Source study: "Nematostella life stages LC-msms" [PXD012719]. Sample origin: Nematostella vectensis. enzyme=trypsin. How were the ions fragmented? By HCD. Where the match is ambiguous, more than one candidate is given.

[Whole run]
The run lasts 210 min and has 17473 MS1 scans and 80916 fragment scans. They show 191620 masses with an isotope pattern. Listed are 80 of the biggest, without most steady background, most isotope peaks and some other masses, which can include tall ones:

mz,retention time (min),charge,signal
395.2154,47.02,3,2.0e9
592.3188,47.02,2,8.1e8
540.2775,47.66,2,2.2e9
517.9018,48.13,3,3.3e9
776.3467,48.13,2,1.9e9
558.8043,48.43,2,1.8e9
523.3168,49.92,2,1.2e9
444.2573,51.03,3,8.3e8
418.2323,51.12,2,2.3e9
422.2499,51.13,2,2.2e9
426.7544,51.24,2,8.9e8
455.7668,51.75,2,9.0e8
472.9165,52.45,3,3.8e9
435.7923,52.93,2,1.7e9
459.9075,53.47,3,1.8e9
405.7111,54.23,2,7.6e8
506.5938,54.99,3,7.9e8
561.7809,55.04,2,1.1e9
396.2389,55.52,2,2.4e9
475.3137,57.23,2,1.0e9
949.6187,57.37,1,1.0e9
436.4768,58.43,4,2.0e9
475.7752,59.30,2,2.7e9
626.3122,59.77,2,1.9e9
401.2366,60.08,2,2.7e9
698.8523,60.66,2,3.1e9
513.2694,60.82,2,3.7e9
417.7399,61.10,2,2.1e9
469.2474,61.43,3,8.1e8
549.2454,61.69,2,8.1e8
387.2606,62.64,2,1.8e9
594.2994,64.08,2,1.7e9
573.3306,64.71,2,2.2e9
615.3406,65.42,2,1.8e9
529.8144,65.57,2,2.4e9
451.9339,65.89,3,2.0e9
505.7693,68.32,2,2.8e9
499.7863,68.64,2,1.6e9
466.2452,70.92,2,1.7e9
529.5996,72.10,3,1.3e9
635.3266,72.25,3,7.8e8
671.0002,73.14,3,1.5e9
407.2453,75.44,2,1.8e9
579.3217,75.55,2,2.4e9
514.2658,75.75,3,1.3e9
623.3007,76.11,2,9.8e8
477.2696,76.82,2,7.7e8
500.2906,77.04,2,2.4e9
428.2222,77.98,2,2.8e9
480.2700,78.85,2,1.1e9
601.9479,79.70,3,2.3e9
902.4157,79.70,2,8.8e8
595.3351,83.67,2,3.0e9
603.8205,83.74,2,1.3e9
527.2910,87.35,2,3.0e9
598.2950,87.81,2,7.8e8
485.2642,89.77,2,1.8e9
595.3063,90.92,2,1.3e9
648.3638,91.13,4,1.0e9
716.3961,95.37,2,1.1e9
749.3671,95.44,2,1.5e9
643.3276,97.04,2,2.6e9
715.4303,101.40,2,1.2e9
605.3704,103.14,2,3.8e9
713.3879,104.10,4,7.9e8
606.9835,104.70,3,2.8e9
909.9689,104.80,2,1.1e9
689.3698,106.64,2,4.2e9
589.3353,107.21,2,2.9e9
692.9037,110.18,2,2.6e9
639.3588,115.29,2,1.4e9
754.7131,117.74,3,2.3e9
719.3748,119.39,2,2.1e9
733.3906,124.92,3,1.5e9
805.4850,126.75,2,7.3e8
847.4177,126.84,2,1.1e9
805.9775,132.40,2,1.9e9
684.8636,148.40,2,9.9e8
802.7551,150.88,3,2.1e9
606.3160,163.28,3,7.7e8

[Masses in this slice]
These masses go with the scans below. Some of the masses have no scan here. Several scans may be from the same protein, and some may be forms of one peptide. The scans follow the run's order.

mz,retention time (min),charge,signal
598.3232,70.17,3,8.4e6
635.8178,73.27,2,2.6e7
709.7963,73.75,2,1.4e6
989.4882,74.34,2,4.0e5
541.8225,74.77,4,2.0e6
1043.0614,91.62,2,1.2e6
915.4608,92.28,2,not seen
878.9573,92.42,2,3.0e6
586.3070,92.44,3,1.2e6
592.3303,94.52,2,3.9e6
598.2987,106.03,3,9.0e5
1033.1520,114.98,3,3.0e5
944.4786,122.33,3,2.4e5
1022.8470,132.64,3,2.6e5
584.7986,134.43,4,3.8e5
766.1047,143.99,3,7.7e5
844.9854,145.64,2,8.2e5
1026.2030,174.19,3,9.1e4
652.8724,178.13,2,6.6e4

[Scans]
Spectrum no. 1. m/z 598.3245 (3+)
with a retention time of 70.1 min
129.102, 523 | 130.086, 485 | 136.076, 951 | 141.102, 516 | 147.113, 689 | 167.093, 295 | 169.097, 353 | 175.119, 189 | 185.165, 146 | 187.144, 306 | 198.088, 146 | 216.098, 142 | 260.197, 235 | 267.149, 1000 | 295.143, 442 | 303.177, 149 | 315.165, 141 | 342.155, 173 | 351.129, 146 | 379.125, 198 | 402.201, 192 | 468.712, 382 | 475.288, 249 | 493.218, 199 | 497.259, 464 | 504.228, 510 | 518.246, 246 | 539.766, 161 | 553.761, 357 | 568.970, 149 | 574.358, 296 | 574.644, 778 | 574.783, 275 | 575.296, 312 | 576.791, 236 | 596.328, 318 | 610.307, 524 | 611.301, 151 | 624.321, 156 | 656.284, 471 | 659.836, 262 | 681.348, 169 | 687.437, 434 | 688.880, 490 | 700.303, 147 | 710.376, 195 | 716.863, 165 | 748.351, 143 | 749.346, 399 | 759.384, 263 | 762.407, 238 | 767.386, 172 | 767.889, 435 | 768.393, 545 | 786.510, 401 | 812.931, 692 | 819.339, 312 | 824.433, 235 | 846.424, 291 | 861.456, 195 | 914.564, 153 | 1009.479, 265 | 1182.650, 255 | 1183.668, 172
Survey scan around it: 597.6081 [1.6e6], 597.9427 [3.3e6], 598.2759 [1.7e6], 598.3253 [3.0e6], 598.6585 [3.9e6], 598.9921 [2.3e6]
First choice: unknown

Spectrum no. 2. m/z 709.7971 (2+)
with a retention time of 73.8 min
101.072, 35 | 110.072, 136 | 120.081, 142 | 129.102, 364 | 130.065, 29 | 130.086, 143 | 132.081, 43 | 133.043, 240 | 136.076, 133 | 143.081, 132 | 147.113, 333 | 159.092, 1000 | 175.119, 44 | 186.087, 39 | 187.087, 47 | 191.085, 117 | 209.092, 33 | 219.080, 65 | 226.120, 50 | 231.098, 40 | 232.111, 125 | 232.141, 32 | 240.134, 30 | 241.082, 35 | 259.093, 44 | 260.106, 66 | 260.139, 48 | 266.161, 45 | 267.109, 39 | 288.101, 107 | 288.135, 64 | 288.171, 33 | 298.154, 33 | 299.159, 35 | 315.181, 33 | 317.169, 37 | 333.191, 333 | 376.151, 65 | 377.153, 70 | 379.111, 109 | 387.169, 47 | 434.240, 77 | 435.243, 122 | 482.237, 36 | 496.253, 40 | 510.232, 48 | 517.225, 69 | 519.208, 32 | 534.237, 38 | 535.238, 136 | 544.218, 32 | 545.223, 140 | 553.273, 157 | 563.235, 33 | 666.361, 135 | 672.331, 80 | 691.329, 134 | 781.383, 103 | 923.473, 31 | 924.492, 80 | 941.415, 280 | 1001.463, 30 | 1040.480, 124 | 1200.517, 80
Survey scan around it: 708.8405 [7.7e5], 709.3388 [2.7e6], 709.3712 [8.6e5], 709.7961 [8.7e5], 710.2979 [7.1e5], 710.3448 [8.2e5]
First choice: SMC[Carbamidomethyl]VC[Carbamidomethyl]DLGYTGR [confident, 99%]
Labelled peaks:
101.072, 35 (?) | 110.072, 136 (?) | 120.081, 142 (?) | 129.102, 364 (?) | 130.065, 29 (?) | 130.086, 143 (?) | 132.081, 43 (?) | 133.043, 240 (imm. C(cam)) | 136.076, 133 (imm. Y) | 143.081, 132 (?) | 147.113, 333 (?) | 159.092, 1000 (?) | 175.119, 44 (y1) | 186.087, 39 (?) | 187.087, 47 (?) | 191.085, 117 (a2) | 209.092, 33 (?) | 219.080, 65 (b2) | 226.120, 50 (?) | 231.098, 40 (?) | 232.111, 125 (?) | 232.141, 32 (y2) | 240.134, 30 (?) | 241.082, 35 (?) | 259.093, 44 (?) | 260.106, 66 (?) | 260.139, 48 (?) | 266.161, 45 (?) | 267.109, 39 (?) | 288.101, 107 (?) | 288.135, 64 (?) | 288.171, 33 (?) | 298.154, 33 (?) | 299.159, 35 (?) | 315.181, 33 (y3-H2O) | 317.169, 37 (?) | 333.191, 333 (y3) | 376.151, 65 (?) | 377.153, 70 (?) | 379.111, 109 (b3) | 387.169, 47 (?) | 434.240, 77 (?) | 435.243, 122 (?) | 482.237, 36 (?) | 496.253, 40 (y4) | 510.232, 48 (?) | 517.225, 69 (?) | 519.208, 32 (?) | 534.237, 38 (?) | 535.238, 136 (?) | 544.218, 32 (?) | 545.223, 140 (?) | 553.273, 157 (y5) | 563.235, 33 (?) | 666.361, 135 (y6) | 672.331, 80 (?) | 691.329, 134 (?) | 781.383, 103 (y7) | 923.473, 31 (?) | 924.492, 80 (?) | 941.415, 280 (y8) | 1001.463, 30 (?) | 1040.480, 124 (y9) | 1200.517, 80 (y10)

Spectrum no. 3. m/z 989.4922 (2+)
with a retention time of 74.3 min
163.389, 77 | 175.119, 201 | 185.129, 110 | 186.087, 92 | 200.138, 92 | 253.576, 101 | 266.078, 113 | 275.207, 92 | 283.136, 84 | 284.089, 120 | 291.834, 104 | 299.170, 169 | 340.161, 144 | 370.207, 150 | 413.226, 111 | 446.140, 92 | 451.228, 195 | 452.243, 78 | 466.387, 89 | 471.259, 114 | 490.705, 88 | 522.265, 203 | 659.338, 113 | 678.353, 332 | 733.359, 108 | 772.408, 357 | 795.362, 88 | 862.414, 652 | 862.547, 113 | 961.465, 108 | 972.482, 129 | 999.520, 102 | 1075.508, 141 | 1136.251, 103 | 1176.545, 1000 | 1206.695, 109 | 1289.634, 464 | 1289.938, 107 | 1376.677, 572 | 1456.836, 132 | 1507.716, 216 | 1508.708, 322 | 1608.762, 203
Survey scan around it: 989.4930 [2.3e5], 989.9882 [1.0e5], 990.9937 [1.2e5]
First choice: IANATMSITNVENANASTR [fairly confident, 90%]
Labelled peaks:
163.389, 77 (?) | 175.119, 201 (y1) | 185.129, 110 (b2) | 186.087, 92 (int. AN) | 200.138, 92 (?) | 253.576, 101 (?) | 266.078, 113 (?) | 275.207, 92 (?) | 283.136, 84 (?) | 284.089, 120 (?) | 291.834, 104 (?) | 299.170, 169 (b3) | 340.161, 144 (?) | 370.207, 150 (b4) | 413.226, 111 (?) | 446.140, 92 (?) | 451.228, 195 (?) | 452.243, 78 (?) | 466.387, 89 (?) | 471.259, 114 (b5) | 490.705, 88 (?) | 522.265, 203 (?) | 659.338, 113 (?) | 678.353, 332 (?) | 733.359, 108 (y7) | 772.408, 357 (?) | 795.362, 88 (?) | 862.414, 652 (y8) | 862.547, 113 (?) | 961.465, 108 (y9) | 972.482, 129 (?) | 999.520, 102 (?) | 1075.508, 141 (y10) | 1136.251, 103 (?) | 1176.545, 1000 (y11) | 1206.695, 109 (?) | 1289.634, 464 (y12) | 1289.938, 107 (?) | 1376.677, 572 (y13) | 1456.836, 132 (?) | 1507.716, 216 (y14) | 1508.708, 322 (y14 M+1) | 1608.762, 203 (y15)

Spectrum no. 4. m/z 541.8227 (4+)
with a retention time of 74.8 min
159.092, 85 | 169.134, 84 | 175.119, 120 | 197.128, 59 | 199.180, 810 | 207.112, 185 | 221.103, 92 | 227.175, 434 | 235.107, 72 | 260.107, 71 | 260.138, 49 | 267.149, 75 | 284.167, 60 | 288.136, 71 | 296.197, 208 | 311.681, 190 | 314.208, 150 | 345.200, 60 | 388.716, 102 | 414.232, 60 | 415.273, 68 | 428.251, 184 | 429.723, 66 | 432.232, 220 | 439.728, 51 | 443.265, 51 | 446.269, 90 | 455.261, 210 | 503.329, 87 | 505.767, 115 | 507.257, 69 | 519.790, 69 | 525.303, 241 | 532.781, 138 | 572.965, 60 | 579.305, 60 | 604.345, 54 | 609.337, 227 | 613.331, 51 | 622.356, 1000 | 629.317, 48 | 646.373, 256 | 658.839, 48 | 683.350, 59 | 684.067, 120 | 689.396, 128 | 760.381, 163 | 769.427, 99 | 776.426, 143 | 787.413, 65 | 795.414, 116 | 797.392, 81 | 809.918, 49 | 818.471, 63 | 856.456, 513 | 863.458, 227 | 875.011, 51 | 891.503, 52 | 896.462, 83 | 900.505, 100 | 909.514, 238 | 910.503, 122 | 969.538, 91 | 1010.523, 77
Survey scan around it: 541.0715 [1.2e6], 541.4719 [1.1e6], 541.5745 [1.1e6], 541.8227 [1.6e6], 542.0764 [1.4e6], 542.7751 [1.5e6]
First choice: none found

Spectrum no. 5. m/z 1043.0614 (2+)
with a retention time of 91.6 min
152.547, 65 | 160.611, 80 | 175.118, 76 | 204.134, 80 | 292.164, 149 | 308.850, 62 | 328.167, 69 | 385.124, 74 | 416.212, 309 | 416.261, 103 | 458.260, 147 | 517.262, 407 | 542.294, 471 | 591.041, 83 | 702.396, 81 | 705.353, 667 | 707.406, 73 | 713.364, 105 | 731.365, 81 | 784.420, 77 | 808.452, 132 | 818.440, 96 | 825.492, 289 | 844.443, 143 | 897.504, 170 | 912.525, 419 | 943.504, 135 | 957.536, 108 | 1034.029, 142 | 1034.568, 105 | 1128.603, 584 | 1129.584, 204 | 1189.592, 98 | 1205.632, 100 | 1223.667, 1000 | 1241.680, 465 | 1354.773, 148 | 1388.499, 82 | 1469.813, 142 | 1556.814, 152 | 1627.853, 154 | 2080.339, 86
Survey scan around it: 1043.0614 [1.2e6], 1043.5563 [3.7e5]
First choice: SLKEASDIISESPQALQLR [confident, 99%]
Labelled peaks:
152.547, 65 (?) | 160.611, 80 (?) | 175.118, 76 (y1) | 204.134, 80 (?) | 292.164, 149 (?) | 308.850, 62 (?) | 328.167, 69 (?) | 385.124, 74 (?) | 416.212, 309 (int. KEAS) | 416.261, 103 (y3) | 458.260, 147 (b4) | 517.262, 407 (?) | 542.294, 471 (?) | 591.041, 83 (?) | 702.396, 81 (?) | 705.353, 667 (?) | 707.406, 73 (?) | 713.364, 105 (?) | 731.365, 81 (b7) | 784.420, 77 (?) | 808.452, 132 (y7-NH3) | 818.440, 96 (?) | 825.492, 289 (y7) | 844.443, 143 (b8) | 897.504, 170 (?) | 912.525, 419 (y8) | 943.504, 135 (?) | 957.536, 108 (b9) | 1034.029, 142 (?) | 1034.568, 105 (precursor-NH3(2+)) | 1128.603, 584 (y10) | 1129.584, 204 (?) | 1189.592, 98 (?) | 1205.632, 100 (?) | 1223.667, 1000 (y11-H2O) | 1241.680, 465 (y11) | 1354.773, 148 (y12) | 1388.499, 82 (?) | 1469.813, 142 (y13) | 1556.814, 152 (y14) | 1627.853, 154 (y15) | 2080.339, 86 (?)

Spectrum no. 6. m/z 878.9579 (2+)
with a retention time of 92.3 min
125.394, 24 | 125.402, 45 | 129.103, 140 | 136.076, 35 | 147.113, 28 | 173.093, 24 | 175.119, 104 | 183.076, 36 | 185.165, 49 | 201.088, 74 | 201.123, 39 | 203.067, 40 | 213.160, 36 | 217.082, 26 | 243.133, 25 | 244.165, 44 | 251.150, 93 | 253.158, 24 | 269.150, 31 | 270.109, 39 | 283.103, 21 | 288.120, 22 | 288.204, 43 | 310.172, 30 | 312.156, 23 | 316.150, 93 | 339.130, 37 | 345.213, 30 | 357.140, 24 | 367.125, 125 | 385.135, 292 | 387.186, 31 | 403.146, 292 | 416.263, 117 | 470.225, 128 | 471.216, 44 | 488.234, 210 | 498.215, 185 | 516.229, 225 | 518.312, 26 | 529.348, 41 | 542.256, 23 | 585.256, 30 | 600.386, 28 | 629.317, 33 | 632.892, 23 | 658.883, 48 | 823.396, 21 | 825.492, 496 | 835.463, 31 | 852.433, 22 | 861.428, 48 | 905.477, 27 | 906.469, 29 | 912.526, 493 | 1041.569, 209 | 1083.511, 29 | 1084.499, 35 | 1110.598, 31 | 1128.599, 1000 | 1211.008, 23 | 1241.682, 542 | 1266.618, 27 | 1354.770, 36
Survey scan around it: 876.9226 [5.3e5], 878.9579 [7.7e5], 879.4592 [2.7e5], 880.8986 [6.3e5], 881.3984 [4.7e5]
Against scan 5, the neutral mass is about 328.21 Da lighter. Recurring here: that scan's y1, y3, y7, y8, y10, y11 and y12. Moved by the same mass: that scan's b8 to 516.229 (b5 here), b9 to 629.317 (b6 here).
First choice: EASDIISESPQALQLR [confident, 99%]
Labelled peaks:
125.394, 24 (?) | 125.402, 45 (?) | 129.103, 140 (?) | 136.076, 35 (?) | 147.113, 28 (?) | 173.093, 24 (a2) | 175.119, 104 (y1) | 183.076, 36 (b2-H2O) | 185.165, 49 (?) | 201.088, 74 (b2) | 201.123, 39 (int. IS) | 203.067, 40 (int. SD) | 213.160, 36 (?) | 217.082, 26 (int. SE) | 243.133, 25 (?) | 244.165, 44 (?) | 251.150, 93 (?) | 253.158, 24 (?) | 269.150, 31 (?) | 270.109, 39 (b3-H2O) | 283.103, 21 (?) | 288.120, 22 (b3) | 288.204, 43 (y2) | 310.172, 30 (?) | 312.156, 23 (?) | 316.150, 93 (int. SDI) | 339.130, 37 (?) | 345.213, 30 (?) | 357.140, 24 (?) | 367.125, 125 (?) | 385.135, 292 (b4-H2O) | 387.186, 31 (int. ASDI) | 403.146, 292 (b4) | 416.263, 117 (y3) | 470.225, 128 (?) | 471.216, 44 (?) | 488.234, 210 (a5) | 498.215, 185 (b5-H2O) | 516.229, 225 (b5) | 518.312, 26 (?) | 529.348, 41 (y4) | 542.256, 23 (?) | 585.256, 30 (?) | 600.386, 28 (y5) | 629.317, 33 (b6) | 632.892, 23 (?) | 658.883, 48 (?) | 823.396, 21 (?) | 825.492, 496 (y7) | 835.463, 31 (?) | 852.433, 22 (?) | 861.428, 48 (?) | 905.477, 27 (?) | 906.469, 29 (?) | 912.526, 493 (y8) | 1041.569, 209 (y9) | 1083.511, 29 (?) | 1084.499, 35 (?) | 1110.598, 31 (y10-H2O) | 1128.599, 1000 (y10) | 1211.008, 23 (?) | 1241.682, 542 (y11) | 1266.618, 27 (?) | 1354.770, 36 (y12)

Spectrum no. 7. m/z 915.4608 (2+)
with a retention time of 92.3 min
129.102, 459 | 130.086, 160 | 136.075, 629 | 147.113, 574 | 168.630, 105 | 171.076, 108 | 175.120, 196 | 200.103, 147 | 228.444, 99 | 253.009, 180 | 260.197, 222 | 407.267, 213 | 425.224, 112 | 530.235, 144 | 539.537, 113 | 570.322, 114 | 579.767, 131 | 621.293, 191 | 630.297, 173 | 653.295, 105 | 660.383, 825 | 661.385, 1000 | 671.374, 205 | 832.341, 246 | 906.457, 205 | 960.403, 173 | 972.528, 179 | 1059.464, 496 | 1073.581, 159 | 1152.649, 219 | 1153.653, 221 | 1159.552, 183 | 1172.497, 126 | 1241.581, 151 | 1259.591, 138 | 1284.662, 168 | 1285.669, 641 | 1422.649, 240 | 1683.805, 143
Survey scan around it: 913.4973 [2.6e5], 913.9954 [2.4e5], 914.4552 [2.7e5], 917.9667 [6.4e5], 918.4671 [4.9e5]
First choice: ATDRDTGDAGVVTYFLK via the M+1 peak [confident, 99%]
Labelled peaks:
129.102, 459 (y1-H2O) | 130.086, 160 (y1-NH3) | 136.075, 629 (imm. Y) | 147.113, 574 (y1) | 168.630, 105 (?) | 171.076, 108 (?) | 175.120, 196 (?) | 200.103, 147 (?) | 228.444, 99 (?) | 253.009, 180 (?) | 260.197, 222 (y2) | 407.267, 213 (y3) | 425.224, 112 (?) | 530.235, 144 (b11(2+)) | 539.537, 113 (?) | 570.322, 114 (y4) | 579.767, 131 (b12(2+)) | 621.293, 191 (b13-H2O(2+)) | 630.297, 173 (b13(2+)) | 653.295, 105 (?) | 660.383, 825 (?) | 661.385, 1000 (?) | 671.374, 205 (y5) | 832.341, 246 (b8) | 906.457, 205 (precursor-NH3(2+)) | 960.403, 173 (b10) | 972.528, 179 (?) | 1059.464, 496 (b11) | 1073.581, 159 (?) | 1152.649, 219 (?) | 1153.653, 221 (?) | 1159.552, 183 (?) | 1172.497, 126 (?) | 1241.581, 151 (b13-H2O) | 1259.591, 138 (b13) | 1284.662, 168 (?) | 1285.669, 641 (?) | 1422.649, 240 (b14) | 1683.805, 143 (?)

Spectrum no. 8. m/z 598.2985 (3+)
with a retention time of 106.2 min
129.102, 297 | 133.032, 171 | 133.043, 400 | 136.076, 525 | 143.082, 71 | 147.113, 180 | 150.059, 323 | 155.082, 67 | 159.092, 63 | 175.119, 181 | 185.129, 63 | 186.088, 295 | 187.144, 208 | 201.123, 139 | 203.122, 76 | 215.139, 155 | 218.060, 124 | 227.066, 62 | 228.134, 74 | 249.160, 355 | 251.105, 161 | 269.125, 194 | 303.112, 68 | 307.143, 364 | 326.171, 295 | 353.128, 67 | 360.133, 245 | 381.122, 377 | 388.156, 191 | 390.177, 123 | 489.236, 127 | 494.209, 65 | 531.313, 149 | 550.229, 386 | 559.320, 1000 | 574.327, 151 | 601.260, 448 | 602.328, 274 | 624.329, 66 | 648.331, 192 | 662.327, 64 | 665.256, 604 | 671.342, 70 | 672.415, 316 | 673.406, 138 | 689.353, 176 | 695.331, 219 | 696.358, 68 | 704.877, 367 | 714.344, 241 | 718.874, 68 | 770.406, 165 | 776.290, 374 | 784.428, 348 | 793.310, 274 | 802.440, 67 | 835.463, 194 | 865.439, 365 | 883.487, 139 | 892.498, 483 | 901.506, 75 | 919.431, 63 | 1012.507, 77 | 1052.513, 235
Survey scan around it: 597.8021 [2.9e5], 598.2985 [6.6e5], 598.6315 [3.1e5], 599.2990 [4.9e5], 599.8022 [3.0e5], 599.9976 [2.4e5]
First choice: IPLDYLSVVQDGGEC[Carbamidomethyl]K [confident, 98%]
Labelled peaks:
129.102, 297 (y1-H2O) | 133.032, 171 (?) | 133.043, 400 (imm. C(cam)) | 136.076, 525 (imm. Y) | 143.082, 71 (?) | 147.113, 180 (y1) | 150.059, 323 (?) | 155.082, 67 (?) | 159.092, 63 (?) | 175.119, 181 (?) | 185.129, 63 (?) | 186.088, 295 (?) | 187.144, 208 (?) | 201.123, 139 (?) | 203.122, 76 (?) | 215.139, 155 (?) | 218.060, 124 (?) | 227.066, 62 (?) | 228.134, 74 (?) | 249.160, 355 (?) | 251.105, 161 (?) | 269.125, 194 (?) | 303.112, 68 (?) | 307.143, 364 (y2) | 326.171, 295 (int. PLD) | 353.128, 67 (?) | 360.133, 245 (?) | 381.122, 377 (?) | 388.156, 191 (y7-H2O(2+)) | 390.177, 123 (?) | 489.236, 127 (int. PLDY) | 494.209, 65 (?) | 531.313, 149 (?) | 550.229, 386 (y5) | 559.320, 1000 (?) | 574.327, 151 (?) | 601.260, 448 (?) | 602.328, 274 (?) | 624.329, 66 (?) | 648.331, 192 (?) | 662.327, 64 (?) | 665.256, 604 (y6) | 671.342, 70 (?) | 672.415, 316 (?) | 673.406, 138 (?) | 689.353, 176 (int. PLDYLS) | 695.331, 219 (?) | 696.358, 68 (?) | 704.877, 367 (?) | 714.344, 241 (?) | 718.874, 68 (?) | 770.406, 165 (?) | 776.290, 374 (y7-NH3) | 784.428, 348 (b7-H2O) | 793.310, 274 (y7) | 802.440, 67 (b7) | 835.463, 194 (?) | 865.439, 365 (?) | 883.487, 139 (b8-H2O) | 892.498, 483 (?) | 901.506, 75 (b8) | 919.431, 63 (?) | 1012.507, 77 (?) | 1052.513, 235 (?)

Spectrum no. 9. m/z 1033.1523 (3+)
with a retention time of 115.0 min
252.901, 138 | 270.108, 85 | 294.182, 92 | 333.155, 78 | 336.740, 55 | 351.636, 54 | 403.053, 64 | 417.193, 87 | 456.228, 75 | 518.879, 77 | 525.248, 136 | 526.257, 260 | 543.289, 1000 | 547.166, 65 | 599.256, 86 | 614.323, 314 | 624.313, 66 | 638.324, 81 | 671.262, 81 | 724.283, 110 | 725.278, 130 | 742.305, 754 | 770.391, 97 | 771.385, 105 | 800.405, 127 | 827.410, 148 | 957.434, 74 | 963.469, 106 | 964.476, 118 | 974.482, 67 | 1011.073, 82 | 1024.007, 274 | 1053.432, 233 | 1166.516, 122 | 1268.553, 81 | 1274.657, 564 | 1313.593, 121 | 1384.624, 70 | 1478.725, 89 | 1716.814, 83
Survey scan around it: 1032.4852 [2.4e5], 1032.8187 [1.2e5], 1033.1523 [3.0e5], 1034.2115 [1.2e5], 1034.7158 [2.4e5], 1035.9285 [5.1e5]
First choice: unassigned

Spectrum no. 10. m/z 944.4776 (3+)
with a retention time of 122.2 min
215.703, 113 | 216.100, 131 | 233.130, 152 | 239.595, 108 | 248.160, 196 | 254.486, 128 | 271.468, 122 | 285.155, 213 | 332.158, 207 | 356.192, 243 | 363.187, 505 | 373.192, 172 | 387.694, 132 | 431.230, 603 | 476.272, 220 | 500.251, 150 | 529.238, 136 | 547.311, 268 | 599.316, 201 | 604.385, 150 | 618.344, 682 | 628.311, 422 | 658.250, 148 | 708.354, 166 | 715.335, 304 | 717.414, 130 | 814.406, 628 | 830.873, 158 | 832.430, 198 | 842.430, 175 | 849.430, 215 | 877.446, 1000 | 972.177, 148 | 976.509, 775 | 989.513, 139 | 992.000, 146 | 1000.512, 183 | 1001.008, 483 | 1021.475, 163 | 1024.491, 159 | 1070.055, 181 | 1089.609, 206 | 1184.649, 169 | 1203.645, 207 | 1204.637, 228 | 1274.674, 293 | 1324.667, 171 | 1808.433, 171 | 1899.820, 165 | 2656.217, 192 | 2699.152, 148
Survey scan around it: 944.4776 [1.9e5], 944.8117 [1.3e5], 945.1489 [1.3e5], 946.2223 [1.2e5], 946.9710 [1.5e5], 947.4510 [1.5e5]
First choice: NTPYAVSVPENQGSIANLVC[Carbamidomethyl]VAAIDTK [confident, 99%]
Labelled peaks:
215.703, 113 (?) | 216.100, 131 (b2) | 233.130, 152 (?) | 239.595, 108 (?) | 248.160, 196 (y2) | 254.486, 128 (?) | 271.468, 122 (?) | 285.155, 213 (a3) | 332.158, 207 (int. PYA) | 356.192, 243 (?) | 363.187, 505 (y3) | 373.192, 172 (int. LVC[Carbamidomethyl]) | 387.694, 132 (?) | 431.230, 603 (int. PYAV) | 476.272, 220 (y4) | 500.251, 150 (?) | 529.238, 136 (b5-H2O) | 547.311, 268 (y5) | 599.316, 201 (?) | 604.385, 150 (?) | 618.344, 682 (y6) | 628.311, 422 (b6-H2O) | 658.250, 148 (?) | 708.354, 166 (?) | 715.335, 304 (b7-H2O) | 717.414, 130 (y7) | 814.406, 628 (b8-H2O) | 830.873, 158 (?) | 832.430, 198 (b8) | 842.430, 175 (?) | 849.430, 215 (?) | 877.446, 1000 (y8) | 972.177, 148 (?) | 976.509, 775 (y9) | 989.513, 139 (?) | 992.000, 146 (y19-NH3(2+)) | 1000.512, 183 (y19(2+)) | 1001.008, 483 (?) | 1021.475, 163 (?) | 1024.491, 159 (?) | 1070.055, 181 (?) | 1089.609, 206 (y10) | 1184.649, 169 (?) | 1203.645, 207 (y11) | 1204.637, 228 (?) | 1274.674, 293 (y12) | 1324.667, 171 (?) | 1808.433, 171 (?) | 1899.820, 165 (?) | 2656.217, 192 (?) | 2699.152, 148 (?)

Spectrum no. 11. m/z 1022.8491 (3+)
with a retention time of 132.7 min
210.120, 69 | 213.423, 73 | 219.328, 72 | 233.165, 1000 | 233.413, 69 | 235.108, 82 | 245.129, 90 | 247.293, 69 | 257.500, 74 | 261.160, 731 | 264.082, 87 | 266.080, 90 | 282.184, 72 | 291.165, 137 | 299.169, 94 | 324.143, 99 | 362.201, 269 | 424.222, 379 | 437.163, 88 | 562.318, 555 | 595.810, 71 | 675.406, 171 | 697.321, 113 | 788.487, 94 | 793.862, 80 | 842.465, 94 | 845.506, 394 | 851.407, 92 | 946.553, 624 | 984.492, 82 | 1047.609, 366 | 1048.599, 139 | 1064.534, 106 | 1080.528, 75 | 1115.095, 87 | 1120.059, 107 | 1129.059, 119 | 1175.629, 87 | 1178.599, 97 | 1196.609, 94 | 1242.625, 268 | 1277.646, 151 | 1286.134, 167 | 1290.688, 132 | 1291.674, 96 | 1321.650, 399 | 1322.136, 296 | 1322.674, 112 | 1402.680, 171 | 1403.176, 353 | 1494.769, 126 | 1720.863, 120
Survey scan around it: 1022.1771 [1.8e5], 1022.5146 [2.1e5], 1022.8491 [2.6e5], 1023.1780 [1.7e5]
First choice: FLYASDIQSMDKFDLDQTTGIISLASGK via the M+2 peak [tentative, 55%] or FLYASDIQ[Deamidated]SMDKFDLDQTTGIISLASGK via the M+1 peak [doubtful, 25%] or FLYASDIQSMDKFDLDQ[Deamidated]TTGIISLASGK via the M+1 peak [doubtful, 10%]
A deamidated peptide is hard to tell from a heavier isotope of the unmodified one.
Labelled peaks for the first candidate:
210.120, 69 (?) | 213.423, 73 (?) | 219.328, 72 (?) | 233.165, 1000 (a2) | 233.413, 69 (?) | 235.108, 82 (int. YA) | 245.129, 90 (?) | 247.293, 69 (?) | 257.500, 74 (?) | 261.160, 731 (b2) | 264.082, 87 (?) | 266.080, 90 (?) | 282.184, 72 (?) | 291.165, 137 (y3) | 299.169, 94 (?) | 324.143, 99 (?) | 362.201, 269 (y4) | 424.222, 379 (b3) | 437.163, 88 (int. YASD) | 562.318, 555 (y6) | 595.810, 71 (?) | 675.406, 171 (y7) | 697.321, 113 (b6) | 788.487, 94 (y8) | 793.862, 80 (?) | 842.465, 94 (?) | 845.506, 394 (y9) | 851.407, 92 (?) | 946.553, 624 (y10) | 984.492, 82 (?) | 1047.609, 366 (y11) | 1048.599, 139 (?) | 1064.534, 106 (?) | 1080.528, 75 (?) | 1115.095, 87 (?) | 1120.059, 107 (?) | 1129.059, 119 (?) | 1175.629, 87 (?) | 1178.599, 97 (?) | 1196.609, 94 (?) | 1242.625, 268 (?) | 1277.646, 151 (?) | 1286.134, 167 (?) | 1290.688, 132 (y13) | 1291.674, 96 (?) | 1321.650, 399 (?) | 1322.136, 296 (?) | 1322.674, 112 (?) | 1402.680, 171 (y26(2+)) | 1403.176, 353 (y26(2+) M+1) | 1494.769, 126 (?) | 1720.863, 120 (?)

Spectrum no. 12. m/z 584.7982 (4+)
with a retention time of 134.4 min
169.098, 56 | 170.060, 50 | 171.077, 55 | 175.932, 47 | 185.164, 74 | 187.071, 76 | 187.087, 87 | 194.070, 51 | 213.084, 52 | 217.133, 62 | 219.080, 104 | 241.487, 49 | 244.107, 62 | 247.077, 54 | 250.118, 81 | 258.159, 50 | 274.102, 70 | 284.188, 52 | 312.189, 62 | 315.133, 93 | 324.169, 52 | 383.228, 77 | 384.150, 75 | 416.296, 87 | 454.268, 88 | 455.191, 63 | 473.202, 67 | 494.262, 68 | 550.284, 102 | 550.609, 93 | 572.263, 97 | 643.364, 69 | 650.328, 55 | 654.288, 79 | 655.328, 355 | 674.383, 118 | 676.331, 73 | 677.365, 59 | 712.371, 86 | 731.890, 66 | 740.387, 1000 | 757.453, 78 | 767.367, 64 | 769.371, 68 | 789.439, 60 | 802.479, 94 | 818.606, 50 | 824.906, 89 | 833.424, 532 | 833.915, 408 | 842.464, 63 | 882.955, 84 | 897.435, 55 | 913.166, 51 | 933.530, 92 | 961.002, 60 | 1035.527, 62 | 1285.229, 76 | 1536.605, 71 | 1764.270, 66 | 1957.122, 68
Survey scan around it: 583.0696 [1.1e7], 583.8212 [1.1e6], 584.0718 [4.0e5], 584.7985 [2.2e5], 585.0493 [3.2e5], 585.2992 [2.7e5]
First choice: SADAAGVVWGLFNDMKEELRK [confident, 99%]
Labelled peaks:
169.098, 56 (?) | 170.060, 50 (?) | 171.077, 55 (?) | 175.932, 47 (?) | 185.164, 74 (?) | 187.071, 76 (int. AD) | 187.087, 87 (?) | 194.070, 51 (?) | 213.084, 52 (?) | 217.133, 62 (?) | 219.080, 104 (?) | 241.487, 49 (?) | 244.107, 62 (int. WG) | 247.077, 54 (?) | 250.118, 81 (?) | 258.159, 50 (?) | 274.102, 70 (b3) | 284.188, 52 (?) | 312.189, 62 (?) | 315.133, 93 (?) | 324.169, 52 (?) | 383.228, 77 (?) | 384.150, 75 (?) | 416.296, 87 (y3) | 454.268, 88 (?) | 455.191, 63 (b6-H2O) | 473.202, 67 (b6) | 494.262, 68 (?) | 550.284, 102 (?) | 550.609, 93 (?) | 572.263, 97 (b7) | 643.364, 69 (?) | 650.328, 55 (?) | 654.288, 79 (?) | 655.328, 355 (y10(2+)) | 674.383, 118 (y5) | 676.331, 73 (?) | 677.365, 59 (?) | 712.371, 86 (?) | 731.890, 66 (?) | 740.387, 1000 (y12(2+)) | 757.453, 78 (?) | 767.367, 64 (?) | 769.371, 68 (?) | 789.439, 60 (?) | 802.479, 94 (y6) | 818.606, 50 (?) | 824.906, 89 (y13-NH3(2+)) | 833.424, 532 (y13(2+)) | 833.915, 408 (?) | 842.464, 63 (?) | 882.955, 84 (y14(2+)) | 897.435, 55 (?) | 913.166, 51 (?) | 933.530, 92 (y7) | 961.002, 60 (y16(2+)) | 1035.527, 62 (?) | 1285.229, 76 (?) | 1536.605, 71 (?) | 1764.270, 66 (?) | 1957.122, 68 (?)

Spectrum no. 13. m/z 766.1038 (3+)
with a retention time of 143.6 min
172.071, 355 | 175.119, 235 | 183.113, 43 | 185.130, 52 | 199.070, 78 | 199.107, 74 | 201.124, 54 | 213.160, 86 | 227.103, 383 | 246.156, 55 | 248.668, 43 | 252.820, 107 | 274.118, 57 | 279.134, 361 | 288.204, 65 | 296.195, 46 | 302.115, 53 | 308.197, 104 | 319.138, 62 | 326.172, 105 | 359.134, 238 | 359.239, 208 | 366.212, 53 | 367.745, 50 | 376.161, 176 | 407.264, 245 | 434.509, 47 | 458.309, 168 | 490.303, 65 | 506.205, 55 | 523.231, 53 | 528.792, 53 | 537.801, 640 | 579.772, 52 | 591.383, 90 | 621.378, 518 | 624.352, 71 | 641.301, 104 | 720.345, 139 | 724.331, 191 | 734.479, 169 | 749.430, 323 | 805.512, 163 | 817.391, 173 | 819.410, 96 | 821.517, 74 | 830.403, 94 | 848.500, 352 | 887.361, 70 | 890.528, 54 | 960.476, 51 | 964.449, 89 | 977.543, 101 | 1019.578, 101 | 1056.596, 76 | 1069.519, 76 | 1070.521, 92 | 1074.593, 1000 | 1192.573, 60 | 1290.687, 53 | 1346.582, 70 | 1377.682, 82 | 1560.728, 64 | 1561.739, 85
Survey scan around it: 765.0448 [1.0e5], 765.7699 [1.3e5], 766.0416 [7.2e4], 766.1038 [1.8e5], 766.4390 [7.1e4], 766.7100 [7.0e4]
First choice: unassigned

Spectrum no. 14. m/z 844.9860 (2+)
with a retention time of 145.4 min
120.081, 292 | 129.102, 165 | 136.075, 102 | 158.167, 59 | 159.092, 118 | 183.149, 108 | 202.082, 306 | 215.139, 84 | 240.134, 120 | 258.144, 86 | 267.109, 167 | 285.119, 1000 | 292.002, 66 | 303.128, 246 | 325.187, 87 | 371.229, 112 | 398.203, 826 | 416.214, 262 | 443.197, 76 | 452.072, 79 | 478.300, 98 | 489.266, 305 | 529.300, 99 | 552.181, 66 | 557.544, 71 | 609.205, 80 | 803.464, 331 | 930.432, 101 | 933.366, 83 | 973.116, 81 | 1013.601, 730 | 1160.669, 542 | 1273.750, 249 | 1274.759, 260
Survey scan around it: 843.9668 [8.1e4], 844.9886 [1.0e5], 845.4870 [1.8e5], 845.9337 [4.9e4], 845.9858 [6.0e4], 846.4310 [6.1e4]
First choice: NSTIIFPLPIDFIAK [confident, 99%]
Labelled peaks:
120.081, 292 (imm. F) | 129.102, 165 (y1-H2O) | 136.075, 102 (?) | 158.167, 59 (?) | 159.092, 118 (?) | 183.149, 108 (?) | 202.082, 306 (b2) | 215.139, 84 (int. TI) | 240.134, 120 (?) | 258.144, 86 (?) | 267.109, 167 (?) | 285.119, 1000 (b3-H2O) | 292.002, 66 (?) | 303.128, 246 (b3) | 325.187, 87 (?) | 371.229, 112 (?) | 398.203, 826 (b4-H2O) | 416.214, 262 (b4) | 443.197, 76 (?) | 452.072, 79 (?) | 478.300, 98 (y4) | 489.266, 305 (int. IDFI) | 529.300, 99 (b5) | 552.181, 66 (?) | 557.544, 71 (?) | 609.205, 80 (?) | 803.464, 331 (y7) | 930.432, 101 (?) | 933.366, 83 (?) | 973.116, 81 (?) | 1013.601, 730 (y9) | 1160.669, 542 (y10) | 1273.750, 249 (y11) | 1274.759, 260 (y11 M+1)

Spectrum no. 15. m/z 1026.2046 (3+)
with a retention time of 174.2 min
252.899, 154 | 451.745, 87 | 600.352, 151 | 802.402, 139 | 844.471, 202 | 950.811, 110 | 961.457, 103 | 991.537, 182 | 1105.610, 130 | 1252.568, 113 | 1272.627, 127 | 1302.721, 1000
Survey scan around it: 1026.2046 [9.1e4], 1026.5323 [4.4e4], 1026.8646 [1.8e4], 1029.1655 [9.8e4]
First choice: DLDSGSNGLIGFQLENIPTLFMINPLTR via the M+1 peak [tentative, 50%] or DLDSGSN[Deamidated]GLIGFQLENIPTLFMINPLTR [doubtful, 5%]
A deamidated peptide is hard to tell from a heavier isotope of the unmodified one.
Labelled peaks for the first candidate:
252.899, 154 (?) | 451.745, 87 (?) | 600.352, 151 (y5) | 802.402, 139 (?) | 844.471, 202 (y7) | 950.811, 110 (?) | 961.457, 103 (?) | 991.537, 182 (y8) | 1105.610, 130 (?) | 1252.568, 113 (?) | 1272.627, 127 (?) | 1302.721, 1000 (y11)

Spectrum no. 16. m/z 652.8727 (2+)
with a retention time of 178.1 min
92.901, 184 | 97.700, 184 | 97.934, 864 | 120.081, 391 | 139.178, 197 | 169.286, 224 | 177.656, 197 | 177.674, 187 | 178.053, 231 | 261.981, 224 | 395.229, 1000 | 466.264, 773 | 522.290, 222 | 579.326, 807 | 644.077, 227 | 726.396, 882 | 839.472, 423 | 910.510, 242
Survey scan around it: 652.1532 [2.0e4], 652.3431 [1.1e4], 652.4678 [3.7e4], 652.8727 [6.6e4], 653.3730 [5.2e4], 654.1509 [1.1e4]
First choice: [Gln->pyro-Glu]-QGILALFGFLSR [fairly confident, 90%]
Labelled peaks:
92.901, 184 (?) | 97.700, 184 (?) | 97.934, 864 (?) | 120.081, 391 (imm. F) | 139.178, 197 (?) | 169.286, 224 (?) | 177.656, 197 (?) | 177.674, 187 (?) | 178.053, 231 (?) | 261.981, 224 (?) | 395.229, 1000 (b4) | 466.264, 773 (b5) | 522.290, 222 (?) | 579.326, 807 (y5) | 644.077, 227 (?) | 726.396, 882 (y6) | 839.472, 423 (y7) | 910.510, 242 (y8)

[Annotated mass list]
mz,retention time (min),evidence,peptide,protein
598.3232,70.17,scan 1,no label,-
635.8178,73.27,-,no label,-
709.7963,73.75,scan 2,SMC[Carbamidomethyl]VC[Carbamidomethyl]DLGYTGR,Cadherin 3 (A0A4Y6AD02)
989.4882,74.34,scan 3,IANATMSITNVENANASTR,Band 7 domain-containing protein (A7RZ15)
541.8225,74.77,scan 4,no label,-
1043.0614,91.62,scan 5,SLKEASDIISESPQALQLR,Band 7 domain-containing protein (A7RZ15)
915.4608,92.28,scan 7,ATDRDTGDAGVVTYFLK via the M+1 peak,Cadherin 3 (A0A4Y6AD02)
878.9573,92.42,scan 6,EASDIISESPQALQLR,Band 7 domain-containing protein (A7RZ15)
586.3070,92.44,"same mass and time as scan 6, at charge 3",EASDIISESPQALQLR,Band 7 domain-containing protein (A7RZ15)
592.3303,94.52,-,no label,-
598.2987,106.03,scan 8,IPLDYLSVVQDGGEC[Carbamidomethyl]K,Cadherin 3 (A0A4Y6AD02)
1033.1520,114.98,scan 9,no label,-
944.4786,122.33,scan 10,NTPYAVSVPENQGSIANLVC[Carbamidomethyl]VAAIDTK,Cadherin 3 (A0A4Y6AD02)
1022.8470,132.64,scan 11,FLYASDIQSMDKFDLDQTTGIISLASGK via the M+2 peak (uncertain),Cadherin 3 (A0A4Y6AD02)
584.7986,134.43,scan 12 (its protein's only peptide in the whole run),SADAAGVVWGLFNDMKEELRK,Uncharacterized protein (A8DVA3) (rests on one peptide)
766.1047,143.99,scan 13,no label,-
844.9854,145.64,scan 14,NSTIIFPLPIDFIAK,a variant or close relative of Band 7 domain-containing protein (A7RZ15)
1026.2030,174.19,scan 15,DLDSGSNGLIGFQLENIPTLFMINPLTR via the M+1 peak (uncertain),"Cadherin 3 (A0A4Y6AD02), if the peptide is right"
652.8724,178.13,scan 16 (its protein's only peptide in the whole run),[Gln->pyro-Glu]-QGILALFGFLSR,Protein TEX261 (A7RGW6) (rests on one peptide)

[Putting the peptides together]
- Scans 2, 7, 8, 10 and 11: 5 peptides of Cadherin 3 (A0A4Y6AD02). These scans cover residues 681-707, 825-840, 1347-1374, 2566-2582 and 3830-3841 of its 4462 residues. Scan 15 may belong here too.
- Scans 3, 5, 6 and 14: 4 peptides of Band 7 domain-containing protein (NEMVEDRAFT_v1g164373, A7RZ15) or of its close relatives.